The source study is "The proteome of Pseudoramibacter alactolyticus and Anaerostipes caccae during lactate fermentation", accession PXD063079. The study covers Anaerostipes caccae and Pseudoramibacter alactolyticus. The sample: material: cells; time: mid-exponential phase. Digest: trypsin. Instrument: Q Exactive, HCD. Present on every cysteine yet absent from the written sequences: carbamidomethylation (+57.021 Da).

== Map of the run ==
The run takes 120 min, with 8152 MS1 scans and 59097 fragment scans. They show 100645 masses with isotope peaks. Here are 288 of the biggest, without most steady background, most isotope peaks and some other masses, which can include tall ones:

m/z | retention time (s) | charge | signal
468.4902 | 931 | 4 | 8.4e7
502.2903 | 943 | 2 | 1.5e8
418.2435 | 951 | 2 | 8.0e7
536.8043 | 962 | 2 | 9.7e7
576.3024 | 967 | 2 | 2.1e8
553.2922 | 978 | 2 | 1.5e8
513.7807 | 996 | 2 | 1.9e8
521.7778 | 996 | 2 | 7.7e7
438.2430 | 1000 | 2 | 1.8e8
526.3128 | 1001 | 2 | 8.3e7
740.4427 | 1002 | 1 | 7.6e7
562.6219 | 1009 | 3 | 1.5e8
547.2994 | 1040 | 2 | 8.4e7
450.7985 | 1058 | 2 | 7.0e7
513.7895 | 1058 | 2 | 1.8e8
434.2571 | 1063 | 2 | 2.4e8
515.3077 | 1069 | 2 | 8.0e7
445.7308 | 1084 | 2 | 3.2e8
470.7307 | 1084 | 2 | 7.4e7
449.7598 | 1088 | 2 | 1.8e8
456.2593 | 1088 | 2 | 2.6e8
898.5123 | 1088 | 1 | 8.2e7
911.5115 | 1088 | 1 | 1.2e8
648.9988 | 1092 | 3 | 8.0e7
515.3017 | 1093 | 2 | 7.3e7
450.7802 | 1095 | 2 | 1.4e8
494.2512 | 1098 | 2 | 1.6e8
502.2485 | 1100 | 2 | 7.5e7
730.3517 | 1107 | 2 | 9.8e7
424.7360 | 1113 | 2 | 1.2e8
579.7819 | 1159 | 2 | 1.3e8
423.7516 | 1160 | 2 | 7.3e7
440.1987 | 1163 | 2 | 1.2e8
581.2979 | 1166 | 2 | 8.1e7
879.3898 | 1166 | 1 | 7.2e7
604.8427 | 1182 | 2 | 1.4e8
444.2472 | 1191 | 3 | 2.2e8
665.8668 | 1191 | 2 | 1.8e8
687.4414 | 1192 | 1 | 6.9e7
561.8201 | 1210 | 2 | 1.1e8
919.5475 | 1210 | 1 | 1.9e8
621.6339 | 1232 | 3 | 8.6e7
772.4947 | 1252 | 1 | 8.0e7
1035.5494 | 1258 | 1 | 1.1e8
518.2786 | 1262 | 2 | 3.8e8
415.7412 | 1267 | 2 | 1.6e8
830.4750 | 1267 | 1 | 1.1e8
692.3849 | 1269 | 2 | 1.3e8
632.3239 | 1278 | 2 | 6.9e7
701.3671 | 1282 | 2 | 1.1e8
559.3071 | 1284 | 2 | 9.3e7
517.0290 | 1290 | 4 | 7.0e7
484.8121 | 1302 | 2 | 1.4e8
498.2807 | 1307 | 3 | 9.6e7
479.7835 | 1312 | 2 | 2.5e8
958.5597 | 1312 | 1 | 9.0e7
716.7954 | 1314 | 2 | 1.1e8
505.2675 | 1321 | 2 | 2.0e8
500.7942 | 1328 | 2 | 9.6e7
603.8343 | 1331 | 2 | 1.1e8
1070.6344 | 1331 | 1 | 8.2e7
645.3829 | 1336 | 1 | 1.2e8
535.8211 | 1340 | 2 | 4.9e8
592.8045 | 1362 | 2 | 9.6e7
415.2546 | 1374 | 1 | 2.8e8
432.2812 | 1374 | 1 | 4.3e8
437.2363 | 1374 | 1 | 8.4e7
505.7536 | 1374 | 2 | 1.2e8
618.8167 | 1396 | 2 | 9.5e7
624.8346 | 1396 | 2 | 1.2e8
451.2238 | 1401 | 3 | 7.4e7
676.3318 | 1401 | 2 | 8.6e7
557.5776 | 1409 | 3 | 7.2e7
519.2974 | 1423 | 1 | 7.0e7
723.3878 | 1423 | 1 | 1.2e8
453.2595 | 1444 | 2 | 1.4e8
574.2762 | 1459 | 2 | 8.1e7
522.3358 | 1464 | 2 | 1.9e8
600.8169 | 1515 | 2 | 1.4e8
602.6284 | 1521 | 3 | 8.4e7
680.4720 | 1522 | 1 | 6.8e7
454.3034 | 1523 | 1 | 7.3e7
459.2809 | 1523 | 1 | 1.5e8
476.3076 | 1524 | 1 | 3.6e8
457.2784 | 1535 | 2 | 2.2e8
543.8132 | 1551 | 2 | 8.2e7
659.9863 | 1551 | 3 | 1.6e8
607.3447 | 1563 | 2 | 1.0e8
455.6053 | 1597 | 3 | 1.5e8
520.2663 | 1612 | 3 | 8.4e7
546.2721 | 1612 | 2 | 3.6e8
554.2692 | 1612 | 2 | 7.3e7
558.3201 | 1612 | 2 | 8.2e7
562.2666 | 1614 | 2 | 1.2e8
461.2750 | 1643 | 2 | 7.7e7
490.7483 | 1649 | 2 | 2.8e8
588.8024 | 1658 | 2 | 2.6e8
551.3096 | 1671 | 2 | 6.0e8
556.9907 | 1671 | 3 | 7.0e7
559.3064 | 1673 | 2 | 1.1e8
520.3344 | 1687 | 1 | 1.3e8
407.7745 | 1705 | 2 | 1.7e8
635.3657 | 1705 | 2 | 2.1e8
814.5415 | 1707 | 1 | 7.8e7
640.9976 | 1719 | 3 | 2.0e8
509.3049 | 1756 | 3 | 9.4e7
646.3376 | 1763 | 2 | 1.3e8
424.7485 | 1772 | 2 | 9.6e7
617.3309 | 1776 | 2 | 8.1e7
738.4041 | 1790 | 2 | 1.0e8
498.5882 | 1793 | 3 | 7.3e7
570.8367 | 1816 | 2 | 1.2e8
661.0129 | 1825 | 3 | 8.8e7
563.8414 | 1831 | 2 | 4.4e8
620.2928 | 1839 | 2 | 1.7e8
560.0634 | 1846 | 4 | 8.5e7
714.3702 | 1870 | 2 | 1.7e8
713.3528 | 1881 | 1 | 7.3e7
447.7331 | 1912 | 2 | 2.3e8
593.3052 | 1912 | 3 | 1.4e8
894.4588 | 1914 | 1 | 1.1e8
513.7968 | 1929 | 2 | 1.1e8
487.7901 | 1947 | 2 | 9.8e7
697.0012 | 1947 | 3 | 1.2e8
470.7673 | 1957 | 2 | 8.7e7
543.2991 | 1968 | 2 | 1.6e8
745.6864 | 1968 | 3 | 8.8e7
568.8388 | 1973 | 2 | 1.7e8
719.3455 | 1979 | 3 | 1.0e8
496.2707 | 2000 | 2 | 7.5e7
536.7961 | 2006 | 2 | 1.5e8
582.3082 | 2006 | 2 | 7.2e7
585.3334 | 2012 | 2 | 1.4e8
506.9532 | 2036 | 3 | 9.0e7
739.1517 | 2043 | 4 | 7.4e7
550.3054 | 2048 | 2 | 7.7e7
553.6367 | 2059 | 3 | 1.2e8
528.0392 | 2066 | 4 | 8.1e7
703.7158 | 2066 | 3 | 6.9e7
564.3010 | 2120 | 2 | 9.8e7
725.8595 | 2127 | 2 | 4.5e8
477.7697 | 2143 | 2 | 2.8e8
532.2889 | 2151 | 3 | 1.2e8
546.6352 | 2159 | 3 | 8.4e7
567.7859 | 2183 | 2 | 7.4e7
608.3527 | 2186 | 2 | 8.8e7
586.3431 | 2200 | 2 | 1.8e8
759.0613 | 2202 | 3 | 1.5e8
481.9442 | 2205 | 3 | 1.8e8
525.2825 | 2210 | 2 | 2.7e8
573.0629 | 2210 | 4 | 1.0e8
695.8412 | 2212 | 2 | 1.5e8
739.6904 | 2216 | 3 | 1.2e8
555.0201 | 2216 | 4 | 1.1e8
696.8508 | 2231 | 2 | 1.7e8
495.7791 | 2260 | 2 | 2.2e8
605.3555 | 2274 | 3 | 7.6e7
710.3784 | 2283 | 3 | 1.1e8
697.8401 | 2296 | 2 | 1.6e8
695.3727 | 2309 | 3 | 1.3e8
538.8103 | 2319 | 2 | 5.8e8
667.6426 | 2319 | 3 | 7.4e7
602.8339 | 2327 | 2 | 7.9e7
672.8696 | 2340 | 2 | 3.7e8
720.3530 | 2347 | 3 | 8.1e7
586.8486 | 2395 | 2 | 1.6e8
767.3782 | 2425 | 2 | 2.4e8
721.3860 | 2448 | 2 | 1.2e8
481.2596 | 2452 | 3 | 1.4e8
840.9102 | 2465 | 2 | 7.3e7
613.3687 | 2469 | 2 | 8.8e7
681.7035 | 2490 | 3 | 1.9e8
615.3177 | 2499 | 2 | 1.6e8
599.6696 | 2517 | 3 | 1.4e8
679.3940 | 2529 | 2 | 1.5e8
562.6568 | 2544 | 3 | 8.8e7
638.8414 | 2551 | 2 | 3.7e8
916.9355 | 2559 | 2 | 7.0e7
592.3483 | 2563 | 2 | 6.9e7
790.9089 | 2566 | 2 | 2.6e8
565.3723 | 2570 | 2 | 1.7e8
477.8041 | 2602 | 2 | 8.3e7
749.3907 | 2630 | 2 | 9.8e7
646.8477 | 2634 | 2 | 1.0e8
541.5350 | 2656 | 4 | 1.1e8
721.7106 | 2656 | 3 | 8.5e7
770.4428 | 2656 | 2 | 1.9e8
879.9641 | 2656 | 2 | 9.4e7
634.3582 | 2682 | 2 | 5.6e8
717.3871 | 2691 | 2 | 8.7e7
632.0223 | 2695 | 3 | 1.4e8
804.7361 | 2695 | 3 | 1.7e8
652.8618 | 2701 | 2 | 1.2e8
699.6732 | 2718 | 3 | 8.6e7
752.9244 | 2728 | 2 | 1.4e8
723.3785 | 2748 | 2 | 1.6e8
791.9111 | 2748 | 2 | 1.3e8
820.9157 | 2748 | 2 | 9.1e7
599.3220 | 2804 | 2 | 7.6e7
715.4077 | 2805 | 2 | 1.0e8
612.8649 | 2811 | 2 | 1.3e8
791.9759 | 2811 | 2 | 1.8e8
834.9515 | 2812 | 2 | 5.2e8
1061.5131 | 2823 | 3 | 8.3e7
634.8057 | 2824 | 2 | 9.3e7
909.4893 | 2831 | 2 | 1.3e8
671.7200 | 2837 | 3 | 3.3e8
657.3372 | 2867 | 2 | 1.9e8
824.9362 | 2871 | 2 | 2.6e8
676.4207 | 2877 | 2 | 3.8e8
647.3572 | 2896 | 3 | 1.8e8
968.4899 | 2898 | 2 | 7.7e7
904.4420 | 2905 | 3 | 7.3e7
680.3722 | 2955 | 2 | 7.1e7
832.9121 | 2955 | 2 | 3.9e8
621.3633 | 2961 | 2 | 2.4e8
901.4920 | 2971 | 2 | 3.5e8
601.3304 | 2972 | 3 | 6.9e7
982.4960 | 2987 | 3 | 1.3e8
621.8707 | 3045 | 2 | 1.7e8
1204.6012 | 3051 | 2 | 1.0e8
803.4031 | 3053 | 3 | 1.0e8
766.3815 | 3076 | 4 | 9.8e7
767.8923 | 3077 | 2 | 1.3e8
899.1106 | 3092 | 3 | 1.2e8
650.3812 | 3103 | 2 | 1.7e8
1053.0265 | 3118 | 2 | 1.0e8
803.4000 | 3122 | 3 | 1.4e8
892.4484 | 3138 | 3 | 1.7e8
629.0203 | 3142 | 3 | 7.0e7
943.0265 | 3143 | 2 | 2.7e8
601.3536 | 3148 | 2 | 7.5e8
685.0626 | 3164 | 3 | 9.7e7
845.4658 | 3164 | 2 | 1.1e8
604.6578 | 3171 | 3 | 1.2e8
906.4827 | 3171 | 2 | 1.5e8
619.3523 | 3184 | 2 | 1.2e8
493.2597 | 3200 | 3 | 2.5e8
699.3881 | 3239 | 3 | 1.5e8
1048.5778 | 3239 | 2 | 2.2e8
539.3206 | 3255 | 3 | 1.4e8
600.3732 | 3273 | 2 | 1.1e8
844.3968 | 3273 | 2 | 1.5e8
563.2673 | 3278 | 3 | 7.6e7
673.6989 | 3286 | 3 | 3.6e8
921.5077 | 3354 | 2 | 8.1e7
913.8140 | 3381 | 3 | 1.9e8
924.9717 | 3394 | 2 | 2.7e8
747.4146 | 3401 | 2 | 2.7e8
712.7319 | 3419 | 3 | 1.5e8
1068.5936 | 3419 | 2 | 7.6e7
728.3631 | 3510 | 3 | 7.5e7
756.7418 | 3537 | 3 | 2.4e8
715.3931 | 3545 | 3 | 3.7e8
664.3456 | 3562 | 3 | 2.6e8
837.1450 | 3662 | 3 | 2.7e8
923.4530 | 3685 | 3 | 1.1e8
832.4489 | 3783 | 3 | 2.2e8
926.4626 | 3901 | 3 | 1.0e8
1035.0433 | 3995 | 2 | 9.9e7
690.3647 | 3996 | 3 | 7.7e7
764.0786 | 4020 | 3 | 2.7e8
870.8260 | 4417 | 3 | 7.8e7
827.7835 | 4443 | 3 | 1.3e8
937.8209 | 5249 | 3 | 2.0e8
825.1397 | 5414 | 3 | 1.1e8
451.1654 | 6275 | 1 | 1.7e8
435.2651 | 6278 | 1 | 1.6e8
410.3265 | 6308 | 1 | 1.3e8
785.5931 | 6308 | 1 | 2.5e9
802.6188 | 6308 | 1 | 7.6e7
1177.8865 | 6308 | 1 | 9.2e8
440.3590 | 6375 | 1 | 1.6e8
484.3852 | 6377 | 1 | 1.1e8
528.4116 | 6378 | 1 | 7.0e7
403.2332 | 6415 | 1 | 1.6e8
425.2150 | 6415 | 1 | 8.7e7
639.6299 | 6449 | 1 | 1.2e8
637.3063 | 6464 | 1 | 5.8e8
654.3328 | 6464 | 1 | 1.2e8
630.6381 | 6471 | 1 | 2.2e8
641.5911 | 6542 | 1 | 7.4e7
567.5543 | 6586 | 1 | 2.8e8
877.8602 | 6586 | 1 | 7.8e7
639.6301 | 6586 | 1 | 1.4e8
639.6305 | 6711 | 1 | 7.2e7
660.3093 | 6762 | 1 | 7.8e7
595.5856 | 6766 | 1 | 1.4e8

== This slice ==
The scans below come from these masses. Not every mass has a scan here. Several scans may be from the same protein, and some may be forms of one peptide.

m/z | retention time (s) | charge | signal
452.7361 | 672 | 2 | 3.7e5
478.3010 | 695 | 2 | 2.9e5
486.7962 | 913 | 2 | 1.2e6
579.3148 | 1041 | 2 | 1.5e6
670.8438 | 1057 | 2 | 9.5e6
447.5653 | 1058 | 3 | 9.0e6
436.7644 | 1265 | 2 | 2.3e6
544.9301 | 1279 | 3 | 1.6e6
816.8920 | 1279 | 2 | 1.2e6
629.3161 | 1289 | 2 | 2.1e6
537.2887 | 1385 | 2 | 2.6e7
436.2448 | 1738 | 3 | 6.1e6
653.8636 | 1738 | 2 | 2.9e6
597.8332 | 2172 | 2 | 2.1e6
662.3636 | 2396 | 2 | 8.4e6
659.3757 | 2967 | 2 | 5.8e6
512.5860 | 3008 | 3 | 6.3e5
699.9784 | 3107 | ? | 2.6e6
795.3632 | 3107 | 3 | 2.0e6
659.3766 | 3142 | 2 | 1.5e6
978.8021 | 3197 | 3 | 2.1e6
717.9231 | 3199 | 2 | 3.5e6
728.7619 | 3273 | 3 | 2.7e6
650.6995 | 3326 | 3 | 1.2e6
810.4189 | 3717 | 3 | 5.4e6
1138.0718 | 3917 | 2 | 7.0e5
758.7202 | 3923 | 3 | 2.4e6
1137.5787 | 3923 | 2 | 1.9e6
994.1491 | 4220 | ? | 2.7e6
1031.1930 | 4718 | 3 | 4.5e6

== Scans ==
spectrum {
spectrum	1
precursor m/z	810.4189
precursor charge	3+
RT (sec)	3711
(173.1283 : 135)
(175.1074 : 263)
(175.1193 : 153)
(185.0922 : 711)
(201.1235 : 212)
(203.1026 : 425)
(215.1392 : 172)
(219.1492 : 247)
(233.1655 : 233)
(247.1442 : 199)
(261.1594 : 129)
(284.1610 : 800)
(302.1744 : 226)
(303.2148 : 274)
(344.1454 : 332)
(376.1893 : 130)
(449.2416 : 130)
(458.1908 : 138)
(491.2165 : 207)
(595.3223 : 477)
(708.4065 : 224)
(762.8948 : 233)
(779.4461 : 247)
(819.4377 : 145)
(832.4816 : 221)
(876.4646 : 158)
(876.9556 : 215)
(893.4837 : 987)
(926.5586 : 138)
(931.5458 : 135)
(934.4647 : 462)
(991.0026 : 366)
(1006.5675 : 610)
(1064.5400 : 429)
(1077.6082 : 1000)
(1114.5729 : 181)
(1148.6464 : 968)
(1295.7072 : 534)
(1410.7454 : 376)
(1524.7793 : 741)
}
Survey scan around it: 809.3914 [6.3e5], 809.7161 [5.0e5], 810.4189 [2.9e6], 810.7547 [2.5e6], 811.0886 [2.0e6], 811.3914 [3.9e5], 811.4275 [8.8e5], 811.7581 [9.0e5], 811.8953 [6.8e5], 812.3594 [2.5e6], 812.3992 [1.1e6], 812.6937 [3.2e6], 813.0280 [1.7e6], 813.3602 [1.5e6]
Fragment assignments:
175.1193 y1
303.2148 y2
595.3223 y4
708.4065 y5
779.4461 y6
893.4837 y7
1006.5675 y8
1077.6082 y9
1148.6464 y10
1295.7072 y11
1410.7454 y12
1524.7793 y13
762.8948 y13++
819.4377 y14++
876.9556 y15++
934.4647 y16++
991.0026 y17++
1064.5400 y18++
203.1026 b2
302.1744 b3
449.2416 b4
876.4646 y7-NH3
185.0922 b2-H2O
284.1610 b3-H2O
175.1074 a2
173.1283 internal TV-CO
201.1235 internal TV
219.1492 internal VF-CO
233.1655 internal FL-CO
247.1442 internal VF
261.1594 internal FL
344.1454 internal LDD
376.1893 internal FLD
458.1908 internal DDIN
491.2165 internal FLDD
Top candidate: TTVFLDDINDFAAINAIYEKR [99%]
Source protein: Endoribonuclease L-PSP (ANACAC_01031, B0MBL0, Anaerostipes caccae)

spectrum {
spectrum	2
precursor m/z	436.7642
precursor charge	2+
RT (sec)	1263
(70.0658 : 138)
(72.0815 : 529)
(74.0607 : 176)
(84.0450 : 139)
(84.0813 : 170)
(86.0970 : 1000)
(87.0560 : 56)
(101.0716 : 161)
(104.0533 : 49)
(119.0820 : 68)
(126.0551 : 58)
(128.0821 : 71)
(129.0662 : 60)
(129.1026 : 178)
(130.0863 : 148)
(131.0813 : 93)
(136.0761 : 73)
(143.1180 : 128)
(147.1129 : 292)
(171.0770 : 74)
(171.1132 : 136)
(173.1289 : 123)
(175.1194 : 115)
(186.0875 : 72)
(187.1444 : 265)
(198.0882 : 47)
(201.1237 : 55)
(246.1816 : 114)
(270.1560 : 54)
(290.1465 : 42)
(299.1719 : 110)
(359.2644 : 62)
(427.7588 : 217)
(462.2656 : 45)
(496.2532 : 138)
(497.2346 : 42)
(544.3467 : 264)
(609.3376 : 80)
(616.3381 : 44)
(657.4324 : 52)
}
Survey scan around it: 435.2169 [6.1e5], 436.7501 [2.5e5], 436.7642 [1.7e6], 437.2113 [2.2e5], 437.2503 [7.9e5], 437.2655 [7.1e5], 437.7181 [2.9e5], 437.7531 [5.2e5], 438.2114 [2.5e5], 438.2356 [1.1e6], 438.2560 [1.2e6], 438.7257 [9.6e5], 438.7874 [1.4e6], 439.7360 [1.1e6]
Fragment assignments:
147.1129 y1
246.1816 y2
359.2644 y3
544.3467 y5
657.4324 y6
129.1026 y1-H2O
130.0863 y1-NH3
198.0882 b2-H2O
496.2532 b5-H2O
497.2346 b5-NH3
609.3376 b6-H2O
101.0716 a1
427.7588 p-H2O++
143.1180 internal LG-CO
171.1132 internal LG
173.1289 internal SL-CO
186.0875 internal GQ
201.1237 internal SL
299.1719 internal LGQ
72.0815 V immonium
84.0450 Q-NH3 immonium
84.0813 K-NH3 immonium
86.0970 L/I immonium
Top candidate: QSLGQLVK [99%]
Source protein: Phosphoglucosamine mutase (glmM, B0MGA4, Anaerostipes caccae)

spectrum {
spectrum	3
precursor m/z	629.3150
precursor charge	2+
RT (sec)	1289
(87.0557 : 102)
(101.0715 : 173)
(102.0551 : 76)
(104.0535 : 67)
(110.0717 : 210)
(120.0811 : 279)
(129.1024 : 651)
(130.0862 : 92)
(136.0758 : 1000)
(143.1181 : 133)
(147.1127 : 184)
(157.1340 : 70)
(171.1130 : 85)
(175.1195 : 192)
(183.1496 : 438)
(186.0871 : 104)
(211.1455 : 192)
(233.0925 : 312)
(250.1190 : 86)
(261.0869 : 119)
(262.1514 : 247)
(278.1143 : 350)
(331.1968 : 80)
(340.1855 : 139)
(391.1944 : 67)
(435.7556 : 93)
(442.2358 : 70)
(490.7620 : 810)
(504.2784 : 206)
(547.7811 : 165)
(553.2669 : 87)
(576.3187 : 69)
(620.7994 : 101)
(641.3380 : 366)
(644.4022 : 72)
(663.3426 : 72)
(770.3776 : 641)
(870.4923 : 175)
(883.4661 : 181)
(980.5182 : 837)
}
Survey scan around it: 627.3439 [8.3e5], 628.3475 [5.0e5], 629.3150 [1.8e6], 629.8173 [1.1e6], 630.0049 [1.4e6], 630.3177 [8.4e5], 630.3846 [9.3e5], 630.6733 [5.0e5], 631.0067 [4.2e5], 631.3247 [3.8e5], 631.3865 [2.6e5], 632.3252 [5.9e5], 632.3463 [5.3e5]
Fragment assignments:
175.1195 y1
262.1514 y2
391.1944 y3
504.2784 y4
641.3380 y5
770.3776 y6
883.4661 y7
442.2358 y7++
980.5182 y8
490.7620 y8++
547.7811 y9++
278.1143 b2
261.0869 b2-NH3
250.1190 a2
620.7994 p-NH3++
183.1496 internal PI-CO
211.1455 internal PI
340.1855 internal PIE
87.0557 N immonium
102.0551 E immonium
110.0717 H immonium
136.0758 Y immonium
Top candidate: YNPIEHIESR [99%]
Source protein: RelA/SpoT domain protein (ANACAC_02585, B0MG75, Anaerostipes caccae)

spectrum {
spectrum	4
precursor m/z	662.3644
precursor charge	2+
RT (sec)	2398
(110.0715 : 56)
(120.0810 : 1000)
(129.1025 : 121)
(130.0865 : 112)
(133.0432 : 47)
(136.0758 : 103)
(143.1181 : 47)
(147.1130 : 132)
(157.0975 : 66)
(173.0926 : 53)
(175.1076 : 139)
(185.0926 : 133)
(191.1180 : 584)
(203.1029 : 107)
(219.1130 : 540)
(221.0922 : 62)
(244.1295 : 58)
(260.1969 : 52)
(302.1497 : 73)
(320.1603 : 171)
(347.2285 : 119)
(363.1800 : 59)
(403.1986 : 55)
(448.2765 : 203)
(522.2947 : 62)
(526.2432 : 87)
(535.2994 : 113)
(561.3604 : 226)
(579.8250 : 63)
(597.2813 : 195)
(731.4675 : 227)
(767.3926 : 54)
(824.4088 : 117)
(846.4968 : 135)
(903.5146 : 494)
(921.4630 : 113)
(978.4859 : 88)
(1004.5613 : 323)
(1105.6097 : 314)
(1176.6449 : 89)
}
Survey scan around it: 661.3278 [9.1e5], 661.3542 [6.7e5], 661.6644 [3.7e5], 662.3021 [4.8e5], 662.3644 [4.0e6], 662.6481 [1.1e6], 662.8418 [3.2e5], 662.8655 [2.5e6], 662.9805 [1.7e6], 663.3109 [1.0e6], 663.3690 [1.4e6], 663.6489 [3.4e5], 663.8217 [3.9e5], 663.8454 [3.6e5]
Fragment assignments:
147.1130 y1
260.1969 y2
347.2285 y3
448.2765 y4
561.3604 y5
731.4675 y7
846.4968 y8
903.5146 y9
1004.5613 y10
1105.6097 y11
1176.6449 y12
219.1130 b2
320.1603 b3
129.1025 y1-H2O
130.0865 y1-NH3
579.8250 y12-H2O++
302.1497 b3-H2O
403.1986 b4-H2O
191.1180 a2
173.0926 internal AT
175.1076 internal TT-CO
185.0926 internal TT-H2O
203.1029 internal TT
120.0810 F immonium
Top candidate: FATTGDGILTSLK [99%]
Source protein: Phosphoglucosamine mutase (glmM, B0MGA4, Anaerostipes caccae)
Probable second peptide in the scan: YGVLGQETCGPGGIAYGMR, 3+, precursor 662.65. Ions: b2 221.0922, y3 363.1800, y4 526.2432, y5 597.2813, y8 824.4088, y9 921.4630, y10 978.4859

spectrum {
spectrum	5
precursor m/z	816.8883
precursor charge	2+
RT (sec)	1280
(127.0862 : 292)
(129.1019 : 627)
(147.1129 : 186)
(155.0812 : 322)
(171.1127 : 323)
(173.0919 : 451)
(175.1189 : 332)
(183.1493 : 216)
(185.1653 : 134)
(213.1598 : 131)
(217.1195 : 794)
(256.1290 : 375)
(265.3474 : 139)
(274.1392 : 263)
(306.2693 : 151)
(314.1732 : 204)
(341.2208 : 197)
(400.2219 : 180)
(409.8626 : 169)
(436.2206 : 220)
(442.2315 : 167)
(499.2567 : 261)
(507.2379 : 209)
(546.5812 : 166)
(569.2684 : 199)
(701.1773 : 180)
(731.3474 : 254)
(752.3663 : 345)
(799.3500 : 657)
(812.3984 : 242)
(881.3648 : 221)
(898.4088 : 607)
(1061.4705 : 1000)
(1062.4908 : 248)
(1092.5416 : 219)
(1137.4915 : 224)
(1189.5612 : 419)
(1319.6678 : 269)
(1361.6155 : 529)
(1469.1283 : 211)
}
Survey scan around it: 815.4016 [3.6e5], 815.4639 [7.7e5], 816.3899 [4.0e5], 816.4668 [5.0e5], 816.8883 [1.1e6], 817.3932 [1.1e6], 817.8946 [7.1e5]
Fragment assignments:
175.1189 y1
507.2379 y4
898.4088 y7
1061.4705 y8
1189.5612 y9
1361.6155 y11
173.0919 b2
499.2567 b9++
155.0812 b2-H2O
171.1127 internal AV
400.2219 internal VGDK
Top candidate: TAVGDKYVYENMSR [99%]
Source protein: Phosphoglucosamine mutase (glmM, B0MGA4, Anaerostipes caccae)

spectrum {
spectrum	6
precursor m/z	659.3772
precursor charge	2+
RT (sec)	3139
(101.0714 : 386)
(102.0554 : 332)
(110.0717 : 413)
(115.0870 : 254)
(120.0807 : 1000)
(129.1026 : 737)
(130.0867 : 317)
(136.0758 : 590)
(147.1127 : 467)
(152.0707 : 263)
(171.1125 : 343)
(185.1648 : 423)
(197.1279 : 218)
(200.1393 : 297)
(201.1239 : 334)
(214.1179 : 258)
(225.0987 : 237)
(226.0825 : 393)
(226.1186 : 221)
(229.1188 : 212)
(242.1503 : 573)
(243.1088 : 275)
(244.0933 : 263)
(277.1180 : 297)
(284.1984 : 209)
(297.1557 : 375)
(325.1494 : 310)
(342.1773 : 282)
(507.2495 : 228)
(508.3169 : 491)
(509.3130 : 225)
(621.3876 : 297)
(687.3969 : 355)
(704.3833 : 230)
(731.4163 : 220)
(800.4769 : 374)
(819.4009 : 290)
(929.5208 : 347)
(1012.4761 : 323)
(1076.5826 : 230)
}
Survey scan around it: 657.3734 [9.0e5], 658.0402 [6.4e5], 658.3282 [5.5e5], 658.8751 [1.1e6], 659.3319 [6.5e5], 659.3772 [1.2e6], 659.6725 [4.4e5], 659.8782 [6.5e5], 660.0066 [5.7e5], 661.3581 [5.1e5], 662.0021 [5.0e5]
Fragment assignments:
147.1127 y1
687.3969 y7
800.4769 y8
929.5208 y9
1076.5826 y10
242.1503 b3
129.1026 y1-H2O
130.0867 y1-NH3
101.0714 a2
102.0554 E immonium
120.0807 F immonium
Top candidate: GALFEIEAVAAVK [85%]
Source protein: Endoribonuclease L-PSP (ANACAC_01031, B0MBL0, Anaerostipes caccae)

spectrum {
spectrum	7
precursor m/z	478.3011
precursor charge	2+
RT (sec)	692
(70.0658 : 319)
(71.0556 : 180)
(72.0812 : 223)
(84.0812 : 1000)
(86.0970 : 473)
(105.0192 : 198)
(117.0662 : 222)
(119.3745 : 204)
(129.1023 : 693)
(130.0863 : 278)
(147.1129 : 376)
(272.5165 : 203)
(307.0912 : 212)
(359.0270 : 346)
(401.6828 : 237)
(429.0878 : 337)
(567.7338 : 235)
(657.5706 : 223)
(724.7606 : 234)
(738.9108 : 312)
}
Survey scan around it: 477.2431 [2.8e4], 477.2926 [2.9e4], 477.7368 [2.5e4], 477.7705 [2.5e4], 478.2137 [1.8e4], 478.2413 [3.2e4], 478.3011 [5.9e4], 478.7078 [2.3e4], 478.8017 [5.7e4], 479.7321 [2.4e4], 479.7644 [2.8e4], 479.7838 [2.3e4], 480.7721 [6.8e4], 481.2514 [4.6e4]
Fragment assignments: nothing assigned
Top candidate: no confident match

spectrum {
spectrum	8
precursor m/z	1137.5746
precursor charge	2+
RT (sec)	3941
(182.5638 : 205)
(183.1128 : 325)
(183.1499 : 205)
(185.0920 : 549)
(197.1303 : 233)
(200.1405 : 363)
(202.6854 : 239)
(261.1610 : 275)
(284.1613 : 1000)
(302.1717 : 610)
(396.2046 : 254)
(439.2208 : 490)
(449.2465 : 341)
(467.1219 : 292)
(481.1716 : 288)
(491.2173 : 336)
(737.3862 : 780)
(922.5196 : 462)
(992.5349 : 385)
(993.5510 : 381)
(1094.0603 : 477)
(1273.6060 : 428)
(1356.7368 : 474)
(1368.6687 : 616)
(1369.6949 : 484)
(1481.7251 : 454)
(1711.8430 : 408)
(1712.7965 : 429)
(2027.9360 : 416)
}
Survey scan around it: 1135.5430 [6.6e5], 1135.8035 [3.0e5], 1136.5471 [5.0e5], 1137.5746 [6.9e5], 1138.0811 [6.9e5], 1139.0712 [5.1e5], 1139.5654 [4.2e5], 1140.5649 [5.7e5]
Fragment assignments:
439.2208 y3
737.3862 y6
992.5349 y9
1368.6687 y12
1711.8430 y15
302.1717 b3
449.2465 b4
185.0920 b2-H2O
284.1613 b3-H2O
261.1610 internal FL
491.2173 internal FLDD
Top candidate: TTVFLDDINDFAAINAIYEK as its M+1 isotope [90%]
Source protein: Endoribonuclease L-PSP (ANACAC_01031, B0MBL0, Anaerostipes caccae)

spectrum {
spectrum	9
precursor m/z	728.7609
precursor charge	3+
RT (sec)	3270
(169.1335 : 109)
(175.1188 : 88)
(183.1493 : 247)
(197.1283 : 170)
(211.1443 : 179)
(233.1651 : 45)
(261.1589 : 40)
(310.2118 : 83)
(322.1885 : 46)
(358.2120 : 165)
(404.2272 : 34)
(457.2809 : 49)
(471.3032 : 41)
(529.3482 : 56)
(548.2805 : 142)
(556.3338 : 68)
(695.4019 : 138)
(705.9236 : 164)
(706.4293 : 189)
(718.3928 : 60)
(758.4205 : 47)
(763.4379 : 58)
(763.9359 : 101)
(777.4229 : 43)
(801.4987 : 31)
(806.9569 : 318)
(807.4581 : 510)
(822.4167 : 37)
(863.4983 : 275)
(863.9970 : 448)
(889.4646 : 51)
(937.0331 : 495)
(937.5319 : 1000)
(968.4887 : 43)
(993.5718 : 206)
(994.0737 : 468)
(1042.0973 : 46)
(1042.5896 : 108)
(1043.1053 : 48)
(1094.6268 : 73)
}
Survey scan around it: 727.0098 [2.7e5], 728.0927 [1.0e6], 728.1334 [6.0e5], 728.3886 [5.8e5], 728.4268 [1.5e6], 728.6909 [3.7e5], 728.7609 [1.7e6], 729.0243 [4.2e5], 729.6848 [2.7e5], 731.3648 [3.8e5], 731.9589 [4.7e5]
Fragment assignments:
175.1188 y1
529.3482 y4
556.3338 y9++
705.9236 y12++
763.4379 y13++
806.9569 y14++
863.4983 y15++
937.0331 y16++
993.5718 y17++
1042.0973 y18++
197.1283 b2
310.2118 b3
457.2809 b4
1094.6268 y9-NH3
169.1335 a2
358.2120 internal PIF
706.4293 y12++ M+1
763.9359 y13++ M+1
807.4581 y14++ M+1
863.9970 y15++ M+1
937.5319 y16++ M+1
994.0737 y17++ M+1
Top candidate: VPIFLSDTVVPTRVEIQIR as its M+2 isotope [99%]
Source protein: RelA/SpoT domain protein (ANACAC_02585, B0MG75, Anaerostipes caccae)

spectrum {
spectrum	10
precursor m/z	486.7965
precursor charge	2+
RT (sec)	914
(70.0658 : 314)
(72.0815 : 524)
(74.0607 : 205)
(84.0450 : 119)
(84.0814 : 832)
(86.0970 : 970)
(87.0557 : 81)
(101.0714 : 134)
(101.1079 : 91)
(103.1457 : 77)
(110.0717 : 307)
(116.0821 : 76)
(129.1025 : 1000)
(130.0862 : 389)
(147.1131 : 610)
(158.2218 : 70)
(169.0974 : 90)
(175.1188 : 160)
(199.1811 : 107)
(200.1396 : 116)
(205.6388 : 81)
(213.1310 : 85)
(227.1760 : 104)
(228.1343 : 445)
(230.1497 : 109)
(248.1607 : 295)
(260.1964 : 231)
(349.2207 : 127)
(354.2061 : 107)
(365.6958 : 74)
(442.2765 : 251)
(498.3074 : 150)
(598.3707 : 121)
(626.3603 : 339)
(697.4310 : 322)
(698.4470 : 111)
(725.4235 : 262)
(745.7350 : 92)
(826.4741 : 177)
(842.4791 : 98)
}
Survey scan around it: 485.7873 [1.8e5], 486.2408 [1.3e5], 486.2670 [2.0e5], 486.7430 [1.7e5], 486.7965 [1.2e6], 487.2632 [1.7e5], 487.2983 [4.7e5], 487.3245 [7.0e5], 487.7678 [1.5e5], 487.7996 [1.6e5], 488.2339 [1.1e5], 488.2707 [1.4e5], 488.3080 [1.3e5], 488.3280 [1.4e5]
Fragment assignments:
147.1131 y1
248.1607 y2
227.1760 b2
498.3074 b4
626.3603 b5
725.4235 b6
826.4741 b7
129.1025 y1-H2O
130.0862 y1-NH3
230.1497 y2-H2O
842.4791 y7-NH3
199.1811 a2
598.3707 a5
697.4310 a6
200.1396 internal QV-CO
228.1343 internal QV
72.0815 V immonium
74.0607 T immonium
84.0450 Q-NH3 immonium
84.0814 K-NH3 immonium
86.0970 L/I immonium
101.0714 Q immonium
101.1079 K immonium
Top candidate: ILRDQVTK [85%]
Source protein: Thioredoxin reductase (trxB, B0MGZ8, Anaerostipes caccae)

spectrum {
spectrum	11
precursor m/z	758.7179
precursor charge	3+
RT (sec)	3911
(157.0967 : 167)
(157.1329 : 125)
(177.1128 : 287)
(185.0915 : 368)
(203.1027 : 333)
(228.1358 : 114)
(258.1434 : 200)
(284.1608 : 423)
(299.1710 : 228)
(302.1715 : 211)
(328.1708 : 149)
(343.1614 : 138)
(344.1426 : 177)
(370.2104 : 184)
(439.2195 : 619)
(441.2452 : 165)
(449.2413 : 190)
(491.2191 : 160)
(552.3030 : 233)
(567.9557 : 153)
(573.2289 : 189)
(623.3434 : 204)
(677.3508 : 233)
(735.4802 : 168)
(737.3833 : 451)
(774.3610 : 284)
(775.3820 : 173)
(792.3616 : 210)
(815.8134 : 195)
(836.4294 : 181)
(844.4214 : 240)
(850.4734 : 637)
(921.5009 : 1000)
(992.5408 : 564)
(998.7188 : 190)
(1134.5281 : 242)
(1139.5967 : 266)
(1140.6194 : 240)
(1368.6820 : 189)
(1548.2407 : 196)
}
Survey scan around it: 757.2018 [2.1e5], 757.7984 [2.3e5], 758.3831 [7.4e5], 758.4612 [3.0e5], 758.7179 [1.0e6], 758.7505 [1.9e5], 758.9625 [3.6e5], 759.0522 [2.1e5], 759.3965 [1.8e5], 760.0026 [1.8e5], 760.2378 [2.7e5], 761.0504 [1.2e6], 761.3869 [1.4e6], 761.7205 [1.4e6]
Fragment assignments:
439.2195 y3
552.3030 y4
623.3434 y5
737.3833 y6
850.4734 y7
921.5009 y8
992.5408 y9
1368.6820 y12
203.1027 b2
302.1715 b3
449.2413 b4
677.3508 b6
1134.5281 b10
258.1434 y2-H2O
185.0915 b2-H2O
284.1608 b3-H2O
774.3610 b7-H2O
228.1358 internal IN
299.1710 internal AIN
343.1614 internal DIN
344.1426 internal LDD
370.2104 internal AAIN
Top candidate: TTVFLDDINDFAAINAIYEK as its M+1 isotope [99%]
Source protein: Endoribonuclease L-PSP (ANACAC_01031, B0MBL0, Anaerostipes caccae)

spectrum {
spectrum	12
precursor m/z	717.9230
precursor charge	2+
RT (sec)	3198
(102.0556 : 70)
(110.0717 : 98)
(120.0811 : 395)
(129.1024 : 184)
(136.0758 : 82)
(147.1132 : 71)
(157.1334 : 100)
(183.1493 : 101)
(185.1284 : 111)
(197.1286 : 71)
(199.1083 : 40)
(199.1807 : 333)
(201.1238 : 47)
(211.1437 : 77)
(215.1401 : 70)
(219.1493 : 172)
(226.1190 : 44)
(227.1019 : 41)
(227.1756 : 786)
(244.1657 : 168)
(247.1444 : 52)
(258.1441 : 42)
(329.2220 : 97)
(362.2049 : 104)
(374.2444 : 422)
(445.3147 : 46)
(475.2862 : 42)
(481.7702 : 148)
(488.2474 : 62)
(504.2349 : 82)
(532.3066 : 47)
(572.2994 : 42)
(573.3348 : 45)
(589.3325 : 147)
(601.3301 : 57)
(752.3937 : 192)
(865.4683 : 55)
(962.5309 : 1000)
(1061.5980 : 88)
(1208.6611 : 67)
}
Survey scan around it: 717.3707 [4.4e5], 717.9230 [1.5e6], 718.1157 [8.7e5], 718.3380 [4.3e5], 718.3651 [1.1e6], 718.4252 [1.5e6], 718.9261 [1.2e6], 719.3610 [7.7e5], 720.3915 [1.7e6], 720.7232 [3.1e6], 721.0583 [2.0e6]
Fragment assignments:
147.1132 y1
362.2049 y3
475.2862 y4
532.3066 y5
589.3325 y6
752.3937 y7
865.4683 y8
962.5309 y9
481.7702 y9++
1061.5980 y10
1208.6611 y11
227.1756 b2
374.2444 b3
129.1024 y1-H2O
258.1441 y2-NH3
572.2994 y6-NH3
199.1807 a2
183.1493 internal PL-CO
197.1286 internal VP
201.1238 internal IS
211.1437 internal PL
219.1493 internal FV-CO
247.1444 internal FV
488.2474 internal PLYGG
601.3301 internal PLYGGI
120.0811 F immonium
136.0758 Y immonium
Top candidate: LLFVPLYGGISQK [99%]
Source protein: Sugar-binding domain protein (ANACAC_02595, B0MG85, Anaerostipes caccae)

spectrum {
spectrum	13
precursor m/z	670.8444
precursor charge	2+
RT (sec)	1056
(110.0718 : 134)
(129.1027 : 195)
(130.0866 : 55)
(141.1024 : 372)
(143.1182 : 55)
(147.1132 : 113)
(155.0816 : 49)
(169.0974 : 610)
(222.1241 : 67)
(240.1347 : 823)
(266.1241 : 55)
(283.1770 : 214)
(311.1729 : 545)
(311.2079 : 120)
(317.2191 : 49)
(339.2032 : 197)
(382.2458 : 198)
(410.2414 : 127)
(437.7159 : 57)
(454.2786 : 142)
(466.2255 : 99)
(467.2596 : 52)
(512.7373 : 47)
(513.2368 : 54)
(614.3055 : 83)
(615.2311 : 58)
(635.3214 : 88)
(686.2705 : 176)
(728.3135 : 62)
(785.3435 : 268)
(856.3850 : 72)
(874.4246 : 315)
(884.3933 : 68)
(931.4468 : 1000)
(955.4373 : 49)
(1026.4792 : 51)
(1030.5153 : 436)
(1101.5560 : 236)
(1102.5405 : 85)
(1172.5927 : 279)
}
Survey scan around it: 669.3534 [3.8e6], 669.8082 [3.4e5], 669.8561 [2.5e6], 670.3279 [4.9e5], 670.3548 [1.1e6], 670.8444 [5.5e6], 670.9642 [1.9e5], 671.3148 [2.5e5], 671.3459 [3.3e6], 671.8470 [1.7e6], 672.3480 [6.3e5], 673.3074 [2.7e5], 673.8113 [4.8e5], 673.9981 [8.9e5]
Fragment assignments:
147.1132 y1
317.2191 y3
454.2786 y4
614.3055 y5
874.4246 y7
437.7159 y7++
931.4468 y8
466.2255 y8++
1030.5153 y9
1101.5560 y10
1172.5927 y11
635.3214 y12++
169.0974 b2
240.1347 b3
311.1729 b4
410.2414 b5
467.2596 b6
512.7373 b10++
129.1027 y1-H2O
130.0866 y1-NH3
222.1241 b3-H2O
141.1024 a2
283.1770 a4
382.2458 a5
155.0816 internal GP
339.2032 internal PAAV
110.0718 H immonium
513.2368 b10++ M+1
Top candidate: APAAVGPYCHAVK [99%]
Source protein: Endoribonuclease L-PSP (ANACAC_01031, B0MBL0, Anaerostipes caccae)

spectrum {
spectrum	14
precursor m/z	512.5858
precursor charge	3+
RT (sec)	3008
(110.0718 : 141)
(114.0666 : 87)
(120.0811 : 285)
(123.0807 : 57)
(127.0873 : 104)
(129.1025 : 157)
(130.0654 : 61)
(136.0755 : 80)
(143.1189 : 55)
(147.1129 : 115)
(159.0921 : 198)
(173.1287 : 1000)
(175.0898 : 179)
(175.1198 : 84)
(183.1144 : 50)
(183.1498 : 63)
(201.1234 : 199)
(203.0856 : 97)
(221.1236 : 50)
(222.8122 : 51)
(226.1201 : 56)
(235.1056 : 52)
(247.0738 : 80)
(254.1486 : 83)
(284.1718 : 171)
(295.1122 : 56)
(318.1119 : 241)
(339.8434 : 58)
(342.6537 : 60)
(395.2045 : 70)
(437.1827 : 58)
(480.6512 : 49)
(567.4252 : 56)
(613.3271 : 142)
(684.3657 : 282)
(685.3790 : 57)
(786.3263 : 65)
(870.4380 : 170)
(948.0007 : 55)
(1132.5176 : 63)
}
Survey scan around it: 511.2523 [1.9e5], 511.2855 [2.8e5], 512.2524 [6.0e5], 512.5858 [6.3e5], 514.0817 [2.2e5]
Fragment assignments:
147.1129 y1
284.1718 y2
613.3271 y5
684.3657 y6
870.4380 y7
201.1234 b2
129.1025 y1-H2O
395.2045 y3-H2O
183.1144 b2-H2O
254.1486 b3-H2O
173.1287 a2
175.0898 internal AM-CO
203.0856 internal AM
247.0738 internal MD
318.1119 internal AMD
110.0718 H immonium
120.0811 F immonium
159.0921 W immonium
Top candidate: TVAMDFWASLEHK as its M+1 isotope [99%]
Source protein: RelA/SpoT domain protein (ANACAC_02585, B0MG75, Anaerostipes caccae)

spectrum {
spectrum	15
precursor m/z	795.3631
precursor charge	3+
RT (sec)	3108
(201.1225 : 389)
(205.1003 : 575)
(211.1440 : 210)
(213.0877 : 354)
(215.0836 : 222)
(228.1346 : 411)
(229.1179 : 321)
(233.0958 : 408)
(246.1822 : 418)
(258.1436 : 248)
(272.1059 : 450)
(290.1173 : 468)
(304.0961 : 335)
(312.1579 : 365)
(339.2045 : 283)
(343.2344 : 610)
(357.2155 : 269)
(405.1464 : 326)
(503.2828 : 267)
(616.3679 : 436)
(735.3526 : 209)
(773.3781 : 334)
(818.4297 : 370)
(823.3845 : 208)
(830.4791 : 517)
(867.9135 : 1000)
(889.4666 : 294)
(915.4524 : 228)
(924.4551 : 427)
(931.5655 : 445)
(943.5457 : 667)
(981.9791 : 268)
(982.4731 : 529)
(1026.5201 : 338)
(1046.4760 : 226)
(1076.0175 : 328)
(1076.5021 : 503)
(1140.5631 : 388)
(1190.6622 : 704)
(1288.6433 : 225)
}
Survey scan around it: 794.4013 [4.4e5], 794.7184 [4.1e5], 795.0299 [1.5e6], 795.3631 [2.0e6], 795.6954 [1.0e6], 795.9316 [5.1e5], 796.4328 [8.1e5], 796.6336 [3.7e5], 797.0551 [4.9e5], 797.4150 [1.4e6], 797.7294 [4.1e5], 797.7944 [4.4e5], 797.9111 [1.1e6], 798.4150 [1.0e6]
Fragment assignments:
246.1822 y2
503.2828 y5
616.3679 y6
818.4297 y8
889.4666 y9
1026.5201 y10
1140.5631 y11
867.9135 y16++
924.4551 y17++
981.9791 y18++
233.0958 b2
290.1173 b3
357.2155 y3-H2O
773.3781 y14-NH3++
915.4524 y17-H2O++
215.0836 b2-H2O
272.1059 b3-H2O
205.1003 a2
201.1225 internal DL-CO
229.1179 internal DL
304.0961 internal GMD
405.1464 internal TGMD
982.4731 y18++ M+1
Top candidate: MTGMDLGDQFFNHASDLGAEVK as its M+1 isotope [99%]
Source protein: Thioredoxin reductase (trxB, B0MGZ8, Anaerostipes caccae)

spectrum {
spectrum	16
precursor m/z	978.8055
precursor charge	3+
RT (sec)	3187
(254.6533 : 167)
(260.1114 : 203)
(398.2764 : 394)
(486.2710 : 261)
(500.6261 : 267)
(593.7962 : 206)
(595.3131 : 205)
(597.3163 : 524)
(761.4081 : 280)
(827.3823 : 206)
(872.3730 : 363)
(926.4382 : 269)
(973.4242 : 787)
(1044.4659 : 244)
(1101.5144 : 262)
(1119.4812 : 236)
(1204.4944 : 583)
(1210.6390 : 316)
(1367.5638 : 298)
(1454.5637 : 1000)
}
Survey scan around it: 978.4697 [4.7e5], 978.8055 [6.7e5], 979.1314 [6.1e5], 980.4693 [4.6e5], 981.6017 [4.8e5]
Fragment assignments:
597.3163 y5
872.3730 y7
973.4242 y8
1044.4659 y9
1204.4944 y10
1367.5638 y11
1454.5637 y12
398.2764 b4
1210.6390 b12
Top candidate: KLGVPGEEELTGLGVSYCATCDGAFFR as its M+1 isotope [90%]
Source protein: Thioredoxin reductase (trxB, B0MGZ8, Anaerostipes caccae)

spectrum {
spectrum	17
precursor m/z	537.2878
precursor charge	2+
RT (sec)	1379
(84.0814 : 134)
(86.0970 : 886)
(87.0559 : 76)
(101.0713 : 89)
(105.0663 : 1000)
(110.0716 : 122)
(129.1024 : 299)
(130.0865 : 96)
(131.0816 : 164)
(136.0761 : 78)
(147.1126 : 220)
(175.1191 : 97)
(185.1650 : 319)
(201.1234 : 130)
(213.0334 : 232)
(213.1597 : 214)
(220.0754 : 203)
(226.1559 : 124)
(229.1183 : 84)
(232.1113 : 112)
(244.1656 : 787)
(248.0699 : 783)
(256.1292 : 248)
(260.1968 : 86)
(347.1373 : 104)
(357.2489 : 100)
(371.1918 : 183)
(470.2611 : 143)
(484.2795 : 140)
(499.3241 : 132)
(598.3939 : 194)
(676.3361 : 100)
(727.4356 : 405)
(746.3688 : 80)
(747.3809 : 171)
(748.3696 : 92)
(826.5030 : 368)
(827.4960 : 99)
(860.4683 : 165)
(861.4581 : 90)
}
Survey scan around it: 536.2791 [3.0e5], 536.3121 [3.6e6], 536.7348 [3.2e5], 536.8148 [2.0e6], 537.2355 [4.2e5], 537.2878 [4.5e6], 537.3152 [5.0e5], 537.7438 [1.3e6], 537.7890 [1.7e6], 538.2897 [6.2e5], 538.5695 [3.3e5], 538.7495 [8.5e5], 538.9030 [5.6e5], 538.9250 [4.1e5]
Fragment assignments:
147.1126 y1
244.1656 y2
357.2489 y3
499.3241 y5
598.3939 y6
727.4356 y7
826.5030 y8
248.0699 b2
347.1373 b3
129.1024 y1-H2O
130.0865 y1-NH3
226.1559 y2-H2O
220.0754 a2
201.1234 internal VE-CO
229.1183 internal VE
371.1918 internal EVAA
84.0814 K-NH3 immonium
86.0970 L/I immonium
Top candidate: SCVEVAALPK [99%]
Source protein: Endoribonuclease L-PSP (ANACAC_01031, B0MBL0, Anaerostipes caccae)

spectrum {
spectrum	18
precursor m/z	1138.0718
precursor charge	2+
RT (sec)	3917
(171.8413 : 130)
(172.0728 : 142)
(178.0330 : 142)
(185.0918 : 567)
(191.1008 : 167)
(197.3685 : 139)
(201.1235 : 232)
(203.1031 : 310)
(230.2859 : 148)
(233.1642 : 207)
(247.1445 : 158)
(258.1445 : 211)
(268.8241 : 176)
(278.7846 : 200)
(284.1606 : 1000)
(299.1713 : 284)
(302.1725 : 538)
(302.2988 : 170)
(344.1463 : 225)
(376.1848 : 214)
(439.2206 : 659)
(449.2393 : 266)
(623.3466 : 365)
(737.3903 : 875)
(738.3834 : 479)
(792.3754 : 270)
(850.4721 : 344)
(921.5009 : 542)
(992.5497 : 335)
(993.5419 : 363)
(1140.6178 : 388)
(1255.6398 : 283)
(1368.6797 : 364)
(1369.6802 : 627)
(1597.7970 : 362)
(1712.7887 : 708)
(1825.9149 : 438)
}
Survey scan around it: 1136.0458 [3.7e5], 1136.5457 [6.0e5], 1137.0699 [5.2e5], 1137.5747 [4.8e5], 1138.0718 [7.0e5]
Fragment assignments:
439.2206 y3
623.3466 y5
737.3903 y6
850.4721 y7
921.5009 y8
992.5497 y9
1369.6802 y12
1597.7970 y14
1712.7887 y15
1825.9149 y16
203.1031 b2
302.1725 b3
449.2393 b4
792.3754 b7
258.1445 y2-H2O
185.0918 b2-H2O
284.1606 b3-H2O
201.1235 internal TV
247.1445 internal VF
299.1713 internal AIN
344.1463 internal LDD
Top candidate: TTVFLDDIN(+0.98)DFAAINAIYEK as its M+1 isotope [80%]; TTVFLDDINDFAAIN(+0.98)AIYEK as its M+1 isotope [5%]
Source protein: Endoribonuclease L-PSP (ANACAC_01031, B0MBL0, Anaerostipes caccae)

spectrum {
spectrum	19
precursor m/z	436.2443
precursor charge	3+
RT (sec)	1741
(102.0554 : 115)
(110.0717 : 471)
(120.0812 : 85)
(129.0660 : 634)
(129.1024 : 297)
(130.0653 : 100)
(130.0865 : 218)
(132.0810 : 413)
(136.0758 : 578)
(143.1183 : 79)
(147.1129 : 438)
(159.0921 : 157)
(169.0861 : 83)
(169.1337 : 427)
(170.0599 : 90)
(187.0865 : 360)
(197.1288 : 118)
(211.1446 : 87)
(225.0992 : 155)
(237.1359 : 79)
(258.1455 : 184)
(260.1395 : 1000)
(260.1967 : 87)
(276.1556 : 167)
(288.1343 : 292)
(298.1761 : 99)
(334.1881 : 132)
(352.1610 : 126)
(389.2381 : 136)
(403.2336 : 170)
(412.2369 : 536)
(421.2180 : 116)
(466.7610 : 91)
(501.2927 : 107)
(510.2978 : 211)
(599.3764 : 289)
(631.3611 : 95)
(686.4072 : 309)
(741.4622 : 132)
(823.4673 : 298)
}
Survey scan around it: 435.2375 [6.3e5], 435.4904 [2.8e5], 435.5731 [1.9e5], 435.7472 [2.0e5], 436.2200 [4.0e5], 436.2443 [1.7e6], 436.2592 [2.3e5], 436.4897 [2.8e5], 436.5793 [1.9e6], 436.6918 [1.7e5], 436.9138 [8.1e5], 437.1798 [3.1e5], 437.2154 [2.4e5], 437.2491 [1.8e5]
Fragment assignments:
147.1129 y1
276.1556 y2
389.2381 y3
599.3764 y5
686.4072 y6
823.4673 y7
412.2369 y7++
510.2978 y9++
288.1343 b2
129.1024 y1-H2O
130.0865 y1-NH3
258.1455 y2-H2O
403.2336 y7-H2O++
501.2927 y9-H2O++
260.1395 a2
169.1337 internal PV-CO
197.1288 internal PV
211.1446 internal PI
225.0992 internal HS
237.1359 internal VH
298.1761 internal SPI
334.1881 internal PVH
421.2180 internal PVHS
631.3611 internal PVHSPI
102.0554 E immonium
110.0717 H immonium
159.0921 W immonium
Top candidate: TWPVHSPIIEK [99%]
Source protein: Large ribosomal subunit protein bL19 (rplS, B0MEB7, Anaerostipes caccae)

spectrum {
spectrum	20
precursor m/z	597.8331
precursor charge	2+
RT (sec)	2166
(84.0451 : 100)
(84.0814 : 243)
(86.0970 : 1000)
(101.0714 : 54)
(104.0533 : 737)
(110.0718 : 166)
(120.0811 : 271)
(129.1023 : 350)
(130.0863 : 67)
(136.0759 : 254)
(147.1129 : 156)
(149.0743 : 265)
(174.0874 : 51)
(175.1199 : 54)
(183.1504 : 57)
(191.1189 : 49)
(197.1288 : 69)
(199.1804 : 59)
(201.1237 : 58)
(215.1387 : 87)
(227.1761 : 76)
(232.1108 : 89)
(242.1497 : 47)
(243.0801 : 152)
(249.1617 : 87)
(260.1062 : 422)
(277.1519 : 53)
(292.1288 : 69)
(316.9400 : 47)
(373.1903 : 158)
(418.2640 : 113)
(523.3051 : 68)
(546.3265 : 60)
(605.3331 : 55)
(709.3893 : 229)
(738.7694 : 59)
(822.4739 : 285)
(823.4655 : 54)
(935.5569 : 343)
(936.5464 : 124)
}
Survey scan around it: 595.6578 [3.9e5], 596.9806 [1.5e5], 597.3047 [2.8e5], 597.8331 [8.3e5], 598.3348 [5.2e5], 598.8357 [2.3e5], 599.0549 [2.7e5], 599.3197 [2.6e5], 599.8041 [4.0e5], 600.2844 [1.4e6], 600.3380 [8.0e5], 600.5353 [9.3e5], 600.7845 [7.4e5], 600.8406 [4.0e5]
Fragment assignments:
147.1129 y1
418.2640 y4
546.3265 y5
709.3893 y6
822.4739 y7
935.5569 y8
260.1062 b2
373.1903 b3
129.1023 y1-H2O
130.0863 y1-NH3
523.3051 y9-H2O++
243.0801 b2-NH3
232.1108 a2
199.1804 internal LL-CO
227.1761 internal LL
242.1497 internal QL
292.1288 internal YQ
84.0451 Q-NH3 immonium
84.0814 K-NH3 immonium
86.0970 L/I immonium
101.0714 Q immonium
104.0533 M immonium
136.0759 Y immonium
Top candidate: MQLLYQSALK [99%]
Source protein: RelA/SpoT domain protein (ANACAC_02585, B0MG75, Anaerostipes caccae)

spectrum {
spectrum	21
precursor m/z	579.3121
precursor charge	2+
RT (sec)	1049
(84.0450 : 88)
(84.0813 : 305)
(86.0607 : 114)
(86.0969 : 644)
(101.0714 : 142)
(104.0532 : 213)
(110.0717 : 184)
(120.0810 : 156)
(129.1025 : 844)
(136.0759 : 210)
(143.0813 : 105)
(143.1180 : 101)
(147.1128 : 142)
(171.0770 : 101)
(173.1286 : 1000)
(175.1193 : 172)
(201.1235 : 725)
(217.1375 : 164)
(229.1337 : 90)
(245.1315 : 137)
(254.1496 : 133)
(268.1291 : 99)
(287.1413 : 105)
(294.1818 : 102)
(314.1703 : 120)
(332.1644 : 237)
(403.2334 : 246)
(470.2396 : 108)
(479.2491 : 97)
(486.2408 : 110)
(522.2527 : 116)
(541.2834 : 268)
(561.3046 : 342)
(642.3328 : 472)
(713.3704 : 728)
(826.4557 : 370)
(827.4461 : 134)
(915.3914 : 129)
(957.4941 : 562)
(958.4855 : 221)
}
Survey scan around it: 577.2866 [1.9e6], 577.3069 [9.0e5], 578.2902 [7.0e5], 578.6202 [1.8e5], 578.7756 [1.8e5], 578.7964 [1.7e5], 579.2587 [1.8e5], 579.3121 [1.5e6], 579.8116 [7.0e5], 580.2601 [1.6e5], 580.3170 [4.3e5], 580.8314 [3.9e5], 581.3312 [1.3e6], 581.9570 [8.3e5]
Fragment assignments:
175.1193 y1
541.2834 y5
642.3328 y6
713.3704 y7
826.4557 y8
957.4941 y9
479.2491 y9++
201.1235 b2
332.1644 b3
173.1286 a2
217.1375 internal ML-CO
245.1315 internal ML
86.0969 L/I immonium
104.0532 M immonium
110.0717 H immonium
Top candidate: TVMLATGATHR [99%]
Source protein: Thioredoxin reductase (trxB, B0MGZ8, Anaerostipes caccae)

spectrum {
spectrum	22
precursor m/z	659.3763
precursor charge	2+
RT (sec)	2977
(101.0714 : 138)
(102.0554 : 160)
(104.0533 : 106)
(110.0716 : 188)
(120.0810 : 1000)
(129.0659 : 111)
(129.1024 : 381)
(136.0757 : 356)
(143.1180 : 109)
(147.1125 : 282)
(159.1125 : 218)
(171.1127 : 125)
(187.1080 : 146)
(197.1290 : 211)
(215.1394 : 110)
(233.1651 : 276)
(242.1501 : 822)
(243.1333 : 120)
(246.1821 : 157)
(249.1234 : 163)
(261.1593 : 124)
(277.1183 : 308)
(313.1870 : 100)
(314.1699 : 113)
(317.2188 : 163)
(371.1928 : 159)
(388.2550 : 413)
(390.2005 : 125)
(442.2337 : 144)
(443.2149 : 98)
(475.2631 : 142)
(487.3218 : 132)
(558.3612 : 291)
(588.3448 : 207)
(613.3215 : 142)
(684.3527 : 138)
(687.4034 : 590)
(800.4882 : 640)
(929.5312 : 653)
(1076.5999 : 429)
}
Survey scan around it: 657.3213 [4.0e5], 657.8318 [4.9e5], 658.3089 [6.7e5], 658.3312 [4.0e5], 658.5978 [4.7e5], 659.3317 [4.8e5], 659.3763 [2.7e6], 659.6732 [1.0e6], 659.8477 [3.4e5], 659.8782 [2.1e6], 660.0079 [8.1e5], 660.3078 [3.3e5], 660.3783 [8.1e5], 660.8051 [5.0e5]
The same precursor as scan 6, but 3 min earlier. The peaks in common include scan 6's b3, y1, y7, y8, y9 and y10.
Fragment assignments:
147.1125 y1
246.1821 y2
317.2188 y3
388.2550 y4
487.3218 y5
558.3612 y6
687.4034 y7
800.4882 y8
929.5312 y9
1076.5999 y10
129.0659 b2
242.1501 b3
129.1024 y1-H2O
101.0714 a2
143.1180 internal AV-CO
171.1127 internal AV
215.1394 internal EI-CO
233.1651 internal LF-CO
243.1333 internal EI
249.1234 internal FE-CO
261.1593 internal LF
277.1183 internal FE
313.1870 internal AVAA
314.1699 internal IEA
371.1928 internal EAVA
390.2005 internal LFE
443.2149 internal EIEA
102.0554 E immonium
120.0810 F immonium
Top candidate: GALFEIEAVAAVK [99%]
Source protein: Endoribonuclease L-PSP (ANACAC_01031, B0MBL0, Anaerostipes caccae)

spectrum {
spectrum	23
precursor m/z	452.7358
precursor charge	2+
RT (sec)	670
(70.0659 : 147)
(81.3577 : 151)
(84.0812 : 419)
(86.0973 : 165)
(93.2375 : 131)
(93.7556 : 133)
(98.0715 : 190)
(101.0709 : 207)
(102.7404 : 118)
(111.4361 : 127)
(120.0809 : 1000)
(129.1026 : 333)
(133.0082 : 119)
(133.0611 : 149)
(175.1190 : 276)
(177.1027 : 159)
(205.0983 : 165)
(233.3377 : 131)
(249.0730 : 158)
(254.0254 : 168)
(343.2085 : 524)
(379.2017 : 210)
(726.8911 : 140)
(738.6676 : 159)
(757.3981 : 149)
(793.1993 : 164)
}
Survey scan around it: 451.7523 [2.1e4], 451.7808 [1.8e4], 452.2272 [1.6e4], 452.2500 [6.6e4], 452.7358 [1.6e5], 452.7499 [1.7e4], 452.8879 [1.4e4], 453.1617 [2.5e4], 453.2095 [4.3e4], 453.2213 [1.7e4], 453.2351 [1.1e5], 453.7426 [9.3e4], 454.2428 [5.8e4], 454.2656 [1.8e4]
Fragment assignments:
175.1190 y1
343.2085 y3
757.3981 y7
379.2017 y7++
205.0983 b2
177.1027 a2
70.0659 P immonium
84.0812 K-NH3 immonium
120.0809 F immonium
Top candidate: FGDNKPAR [60%]
Source protein: Endoribonuclease L-PSP (ANACAC_01031, B0MBL0, Anaerostipes caccae), if the peptide is right

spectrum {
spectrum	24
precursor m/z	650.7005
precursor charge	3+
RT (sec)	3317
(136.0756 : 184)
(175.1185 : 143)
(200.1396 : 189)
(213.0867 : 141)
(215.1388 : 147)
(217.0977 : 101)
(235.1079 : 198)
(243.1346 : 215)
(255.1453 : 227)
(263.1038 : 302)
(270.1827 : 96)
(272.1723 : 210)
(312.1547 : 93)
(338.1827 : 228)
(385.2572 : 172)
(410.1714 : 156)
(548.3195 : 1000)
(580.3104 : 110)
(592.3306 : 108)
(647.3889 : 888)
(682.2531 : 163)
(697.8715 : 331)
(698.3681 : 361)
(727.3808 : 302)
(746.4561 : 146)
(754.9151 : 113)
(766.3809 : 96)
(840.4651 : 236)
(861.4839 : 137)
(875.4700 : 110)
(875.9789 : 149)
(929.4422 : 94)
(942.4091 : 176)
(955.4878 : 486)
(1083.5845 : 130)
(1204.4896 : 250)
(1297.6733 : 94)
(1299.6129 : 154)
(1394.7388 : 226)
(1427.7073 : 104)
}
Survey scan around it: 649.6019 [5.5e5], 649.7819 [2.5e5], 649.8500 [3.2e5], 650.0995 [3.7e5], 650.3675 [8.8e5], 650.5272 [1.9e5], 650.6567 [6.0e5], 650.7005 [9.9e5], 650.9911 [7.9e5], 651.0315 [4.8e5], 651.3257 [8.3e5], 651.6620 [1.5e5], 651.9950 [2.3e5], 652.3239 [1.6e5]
Fragment assignments:
175.1185 y1
338.1827 y2
580.3104 y4
727.3808 y5
840.4651 y6
955.4878 y7
1083.5845 y8
1297.6733 y10
1394.7388 y11
697.8715 y11++
875.4700 y14++
200.1396 b2
312.1547 internal PDV
136.0756 Y immonium
698.3681 y11++ M+1
875.9789 y14++ M+1
Top candidate: AKIELPDVKDIFLEYR as its M+1 isotope [99%]
Source protein: RelA/SpoT domain protein (ANACAC_02585, B0MG75, Anaerostipes caccae)

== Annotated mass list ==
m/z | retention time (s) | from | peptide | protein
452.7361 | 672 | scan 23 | FGDNKPAR (uncertain) | Endoribonuclease L-PSP (B0MBL0), if the peptide is right
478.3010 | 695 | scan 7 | unknown | -
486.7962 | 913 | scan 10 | ILRDQVTK | trxB
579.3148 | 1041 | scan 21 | TVMLATGATHR | trxB
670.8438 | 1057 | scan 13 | APAAVGPYCHAVK | Endoribonuclease L-PSP (B0MBL0)
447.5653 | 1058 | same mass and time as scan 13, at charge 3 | APAAVGPYCHAVK | Endoribonuclease L-PSP (B0MBL0)
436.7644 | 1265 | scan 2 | QSLGQLVK | glmM
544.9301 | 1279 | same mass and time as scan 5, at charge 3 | TAVGDKYVYENMSR | glmM
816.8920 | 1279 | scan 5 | TAVGDKYVYENMSR | glmM
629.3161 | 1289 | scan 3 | YNPIEHIESR | RelA/SpoT domain protein (B0MG75)
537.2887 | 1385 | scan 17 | SCVEVAALPK | Endoribonuclease L-PSP (B0MBL0)
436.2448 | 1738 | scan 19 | TWPVHSPIIEK | rplS
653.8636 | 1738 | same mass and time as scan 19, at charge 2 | TWPVHSPIIEK | rplS
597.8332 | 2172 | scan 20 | MQLLYQSALK | RelA/SpoT domain protein (B0MG75)
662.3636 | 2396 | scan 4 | FATTGDGILTSLK | glmM
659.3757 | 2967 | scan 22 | GALFEIEAVAAVK | Endoribonuclease L-PSP (B0MBL0)
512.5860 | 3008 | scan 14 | TVAMDFWASLEHK as its M+1 isotope | RelA/SpoT domain protein (B0MG75)
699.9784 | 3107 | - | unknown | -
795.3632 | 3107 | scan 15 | MTGMDLGDQFFNHASDLGAEVK as its M+1 isotope | trxB
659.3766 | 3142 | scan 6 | GALFEIEAVAAVK | Endoribonuclease L-PSP (B0MBL0)
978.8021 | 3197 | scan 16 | KLGVPGEEELTGLGVSYCATCDGAFFR as its M+1 isotope | trxB
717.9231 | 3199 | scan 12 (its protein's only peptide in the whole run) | LLFVPLYGGISQK | Sugar-binding domain protein (B0MG85) (rests on one peptide)
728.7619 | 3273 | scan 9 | VPIFLSDTVVPTRVEIQIR as its M+2 isotope | RelA/SpoT domain protein (B0MG75)
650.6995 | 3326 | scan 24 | AKIELPDVKDIFLEYR as its M+1 isotope | RelA/SpoT domain protein (B0MG75)
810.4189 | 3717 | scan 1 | TTVFLDDINDFAAINAIYEKR | Endoribonuclease L-PSP (B0MBL0)
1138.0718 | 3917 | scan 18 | TTVFLDDIN(+0.98)DFAAINAIYEK as its M+1 isotope (uncertain) | Endoribonuclease L-PSP (B0MBL0)
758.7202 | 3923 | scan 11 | TTVFLDDINDFAAINAIYEK as its M+1 isotope | Endoribonuclease L-PSP (B0MBL0)
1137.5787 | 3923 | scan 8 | TTVFLDDINDFAAINAIYEK as its M+1 isotope | Endoribonuclease L-PSP (B0MBL0)
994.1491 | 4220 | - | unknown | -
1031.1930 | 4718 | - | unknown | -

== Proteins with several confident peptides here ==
- Scans 1, 6, 8, 11, 13, 17, 18 and 22: 5 peptides of Endoribonuclease L-PSP (ANACAC_01031, B0MBL0, Anaerostipes caccae). These scans cover residues 40-52, 104-124 and 133-155 of its 155 residues. Scan 23 may belong here too.
- Scans 2, 4 and 5: 3 peptides of Phosphoglucosamine mutase (glmM, B0MGA4, Anaerostipes caccae). These scans cover residues 310-323, 341-353 and 363-370 of its 455 residues.
- Scans 3, 9, 14, 20 and 24: 5 peptides of RelA/SpoT domain protein (ANACAC_02585, B0MG75, Anaerostipes caccae). These scans cover residues 2-17, 19-28, 47-56 and 138-169 of its 217 residues.
- Scans 10, 15, 16 and 21: 4 peptides of Thioredoxin reductase (trxB, B0MGZ8, Anaerostipes caccae). These scans cover residues 57-78, 106-143 and 184-191 of its 311 residues.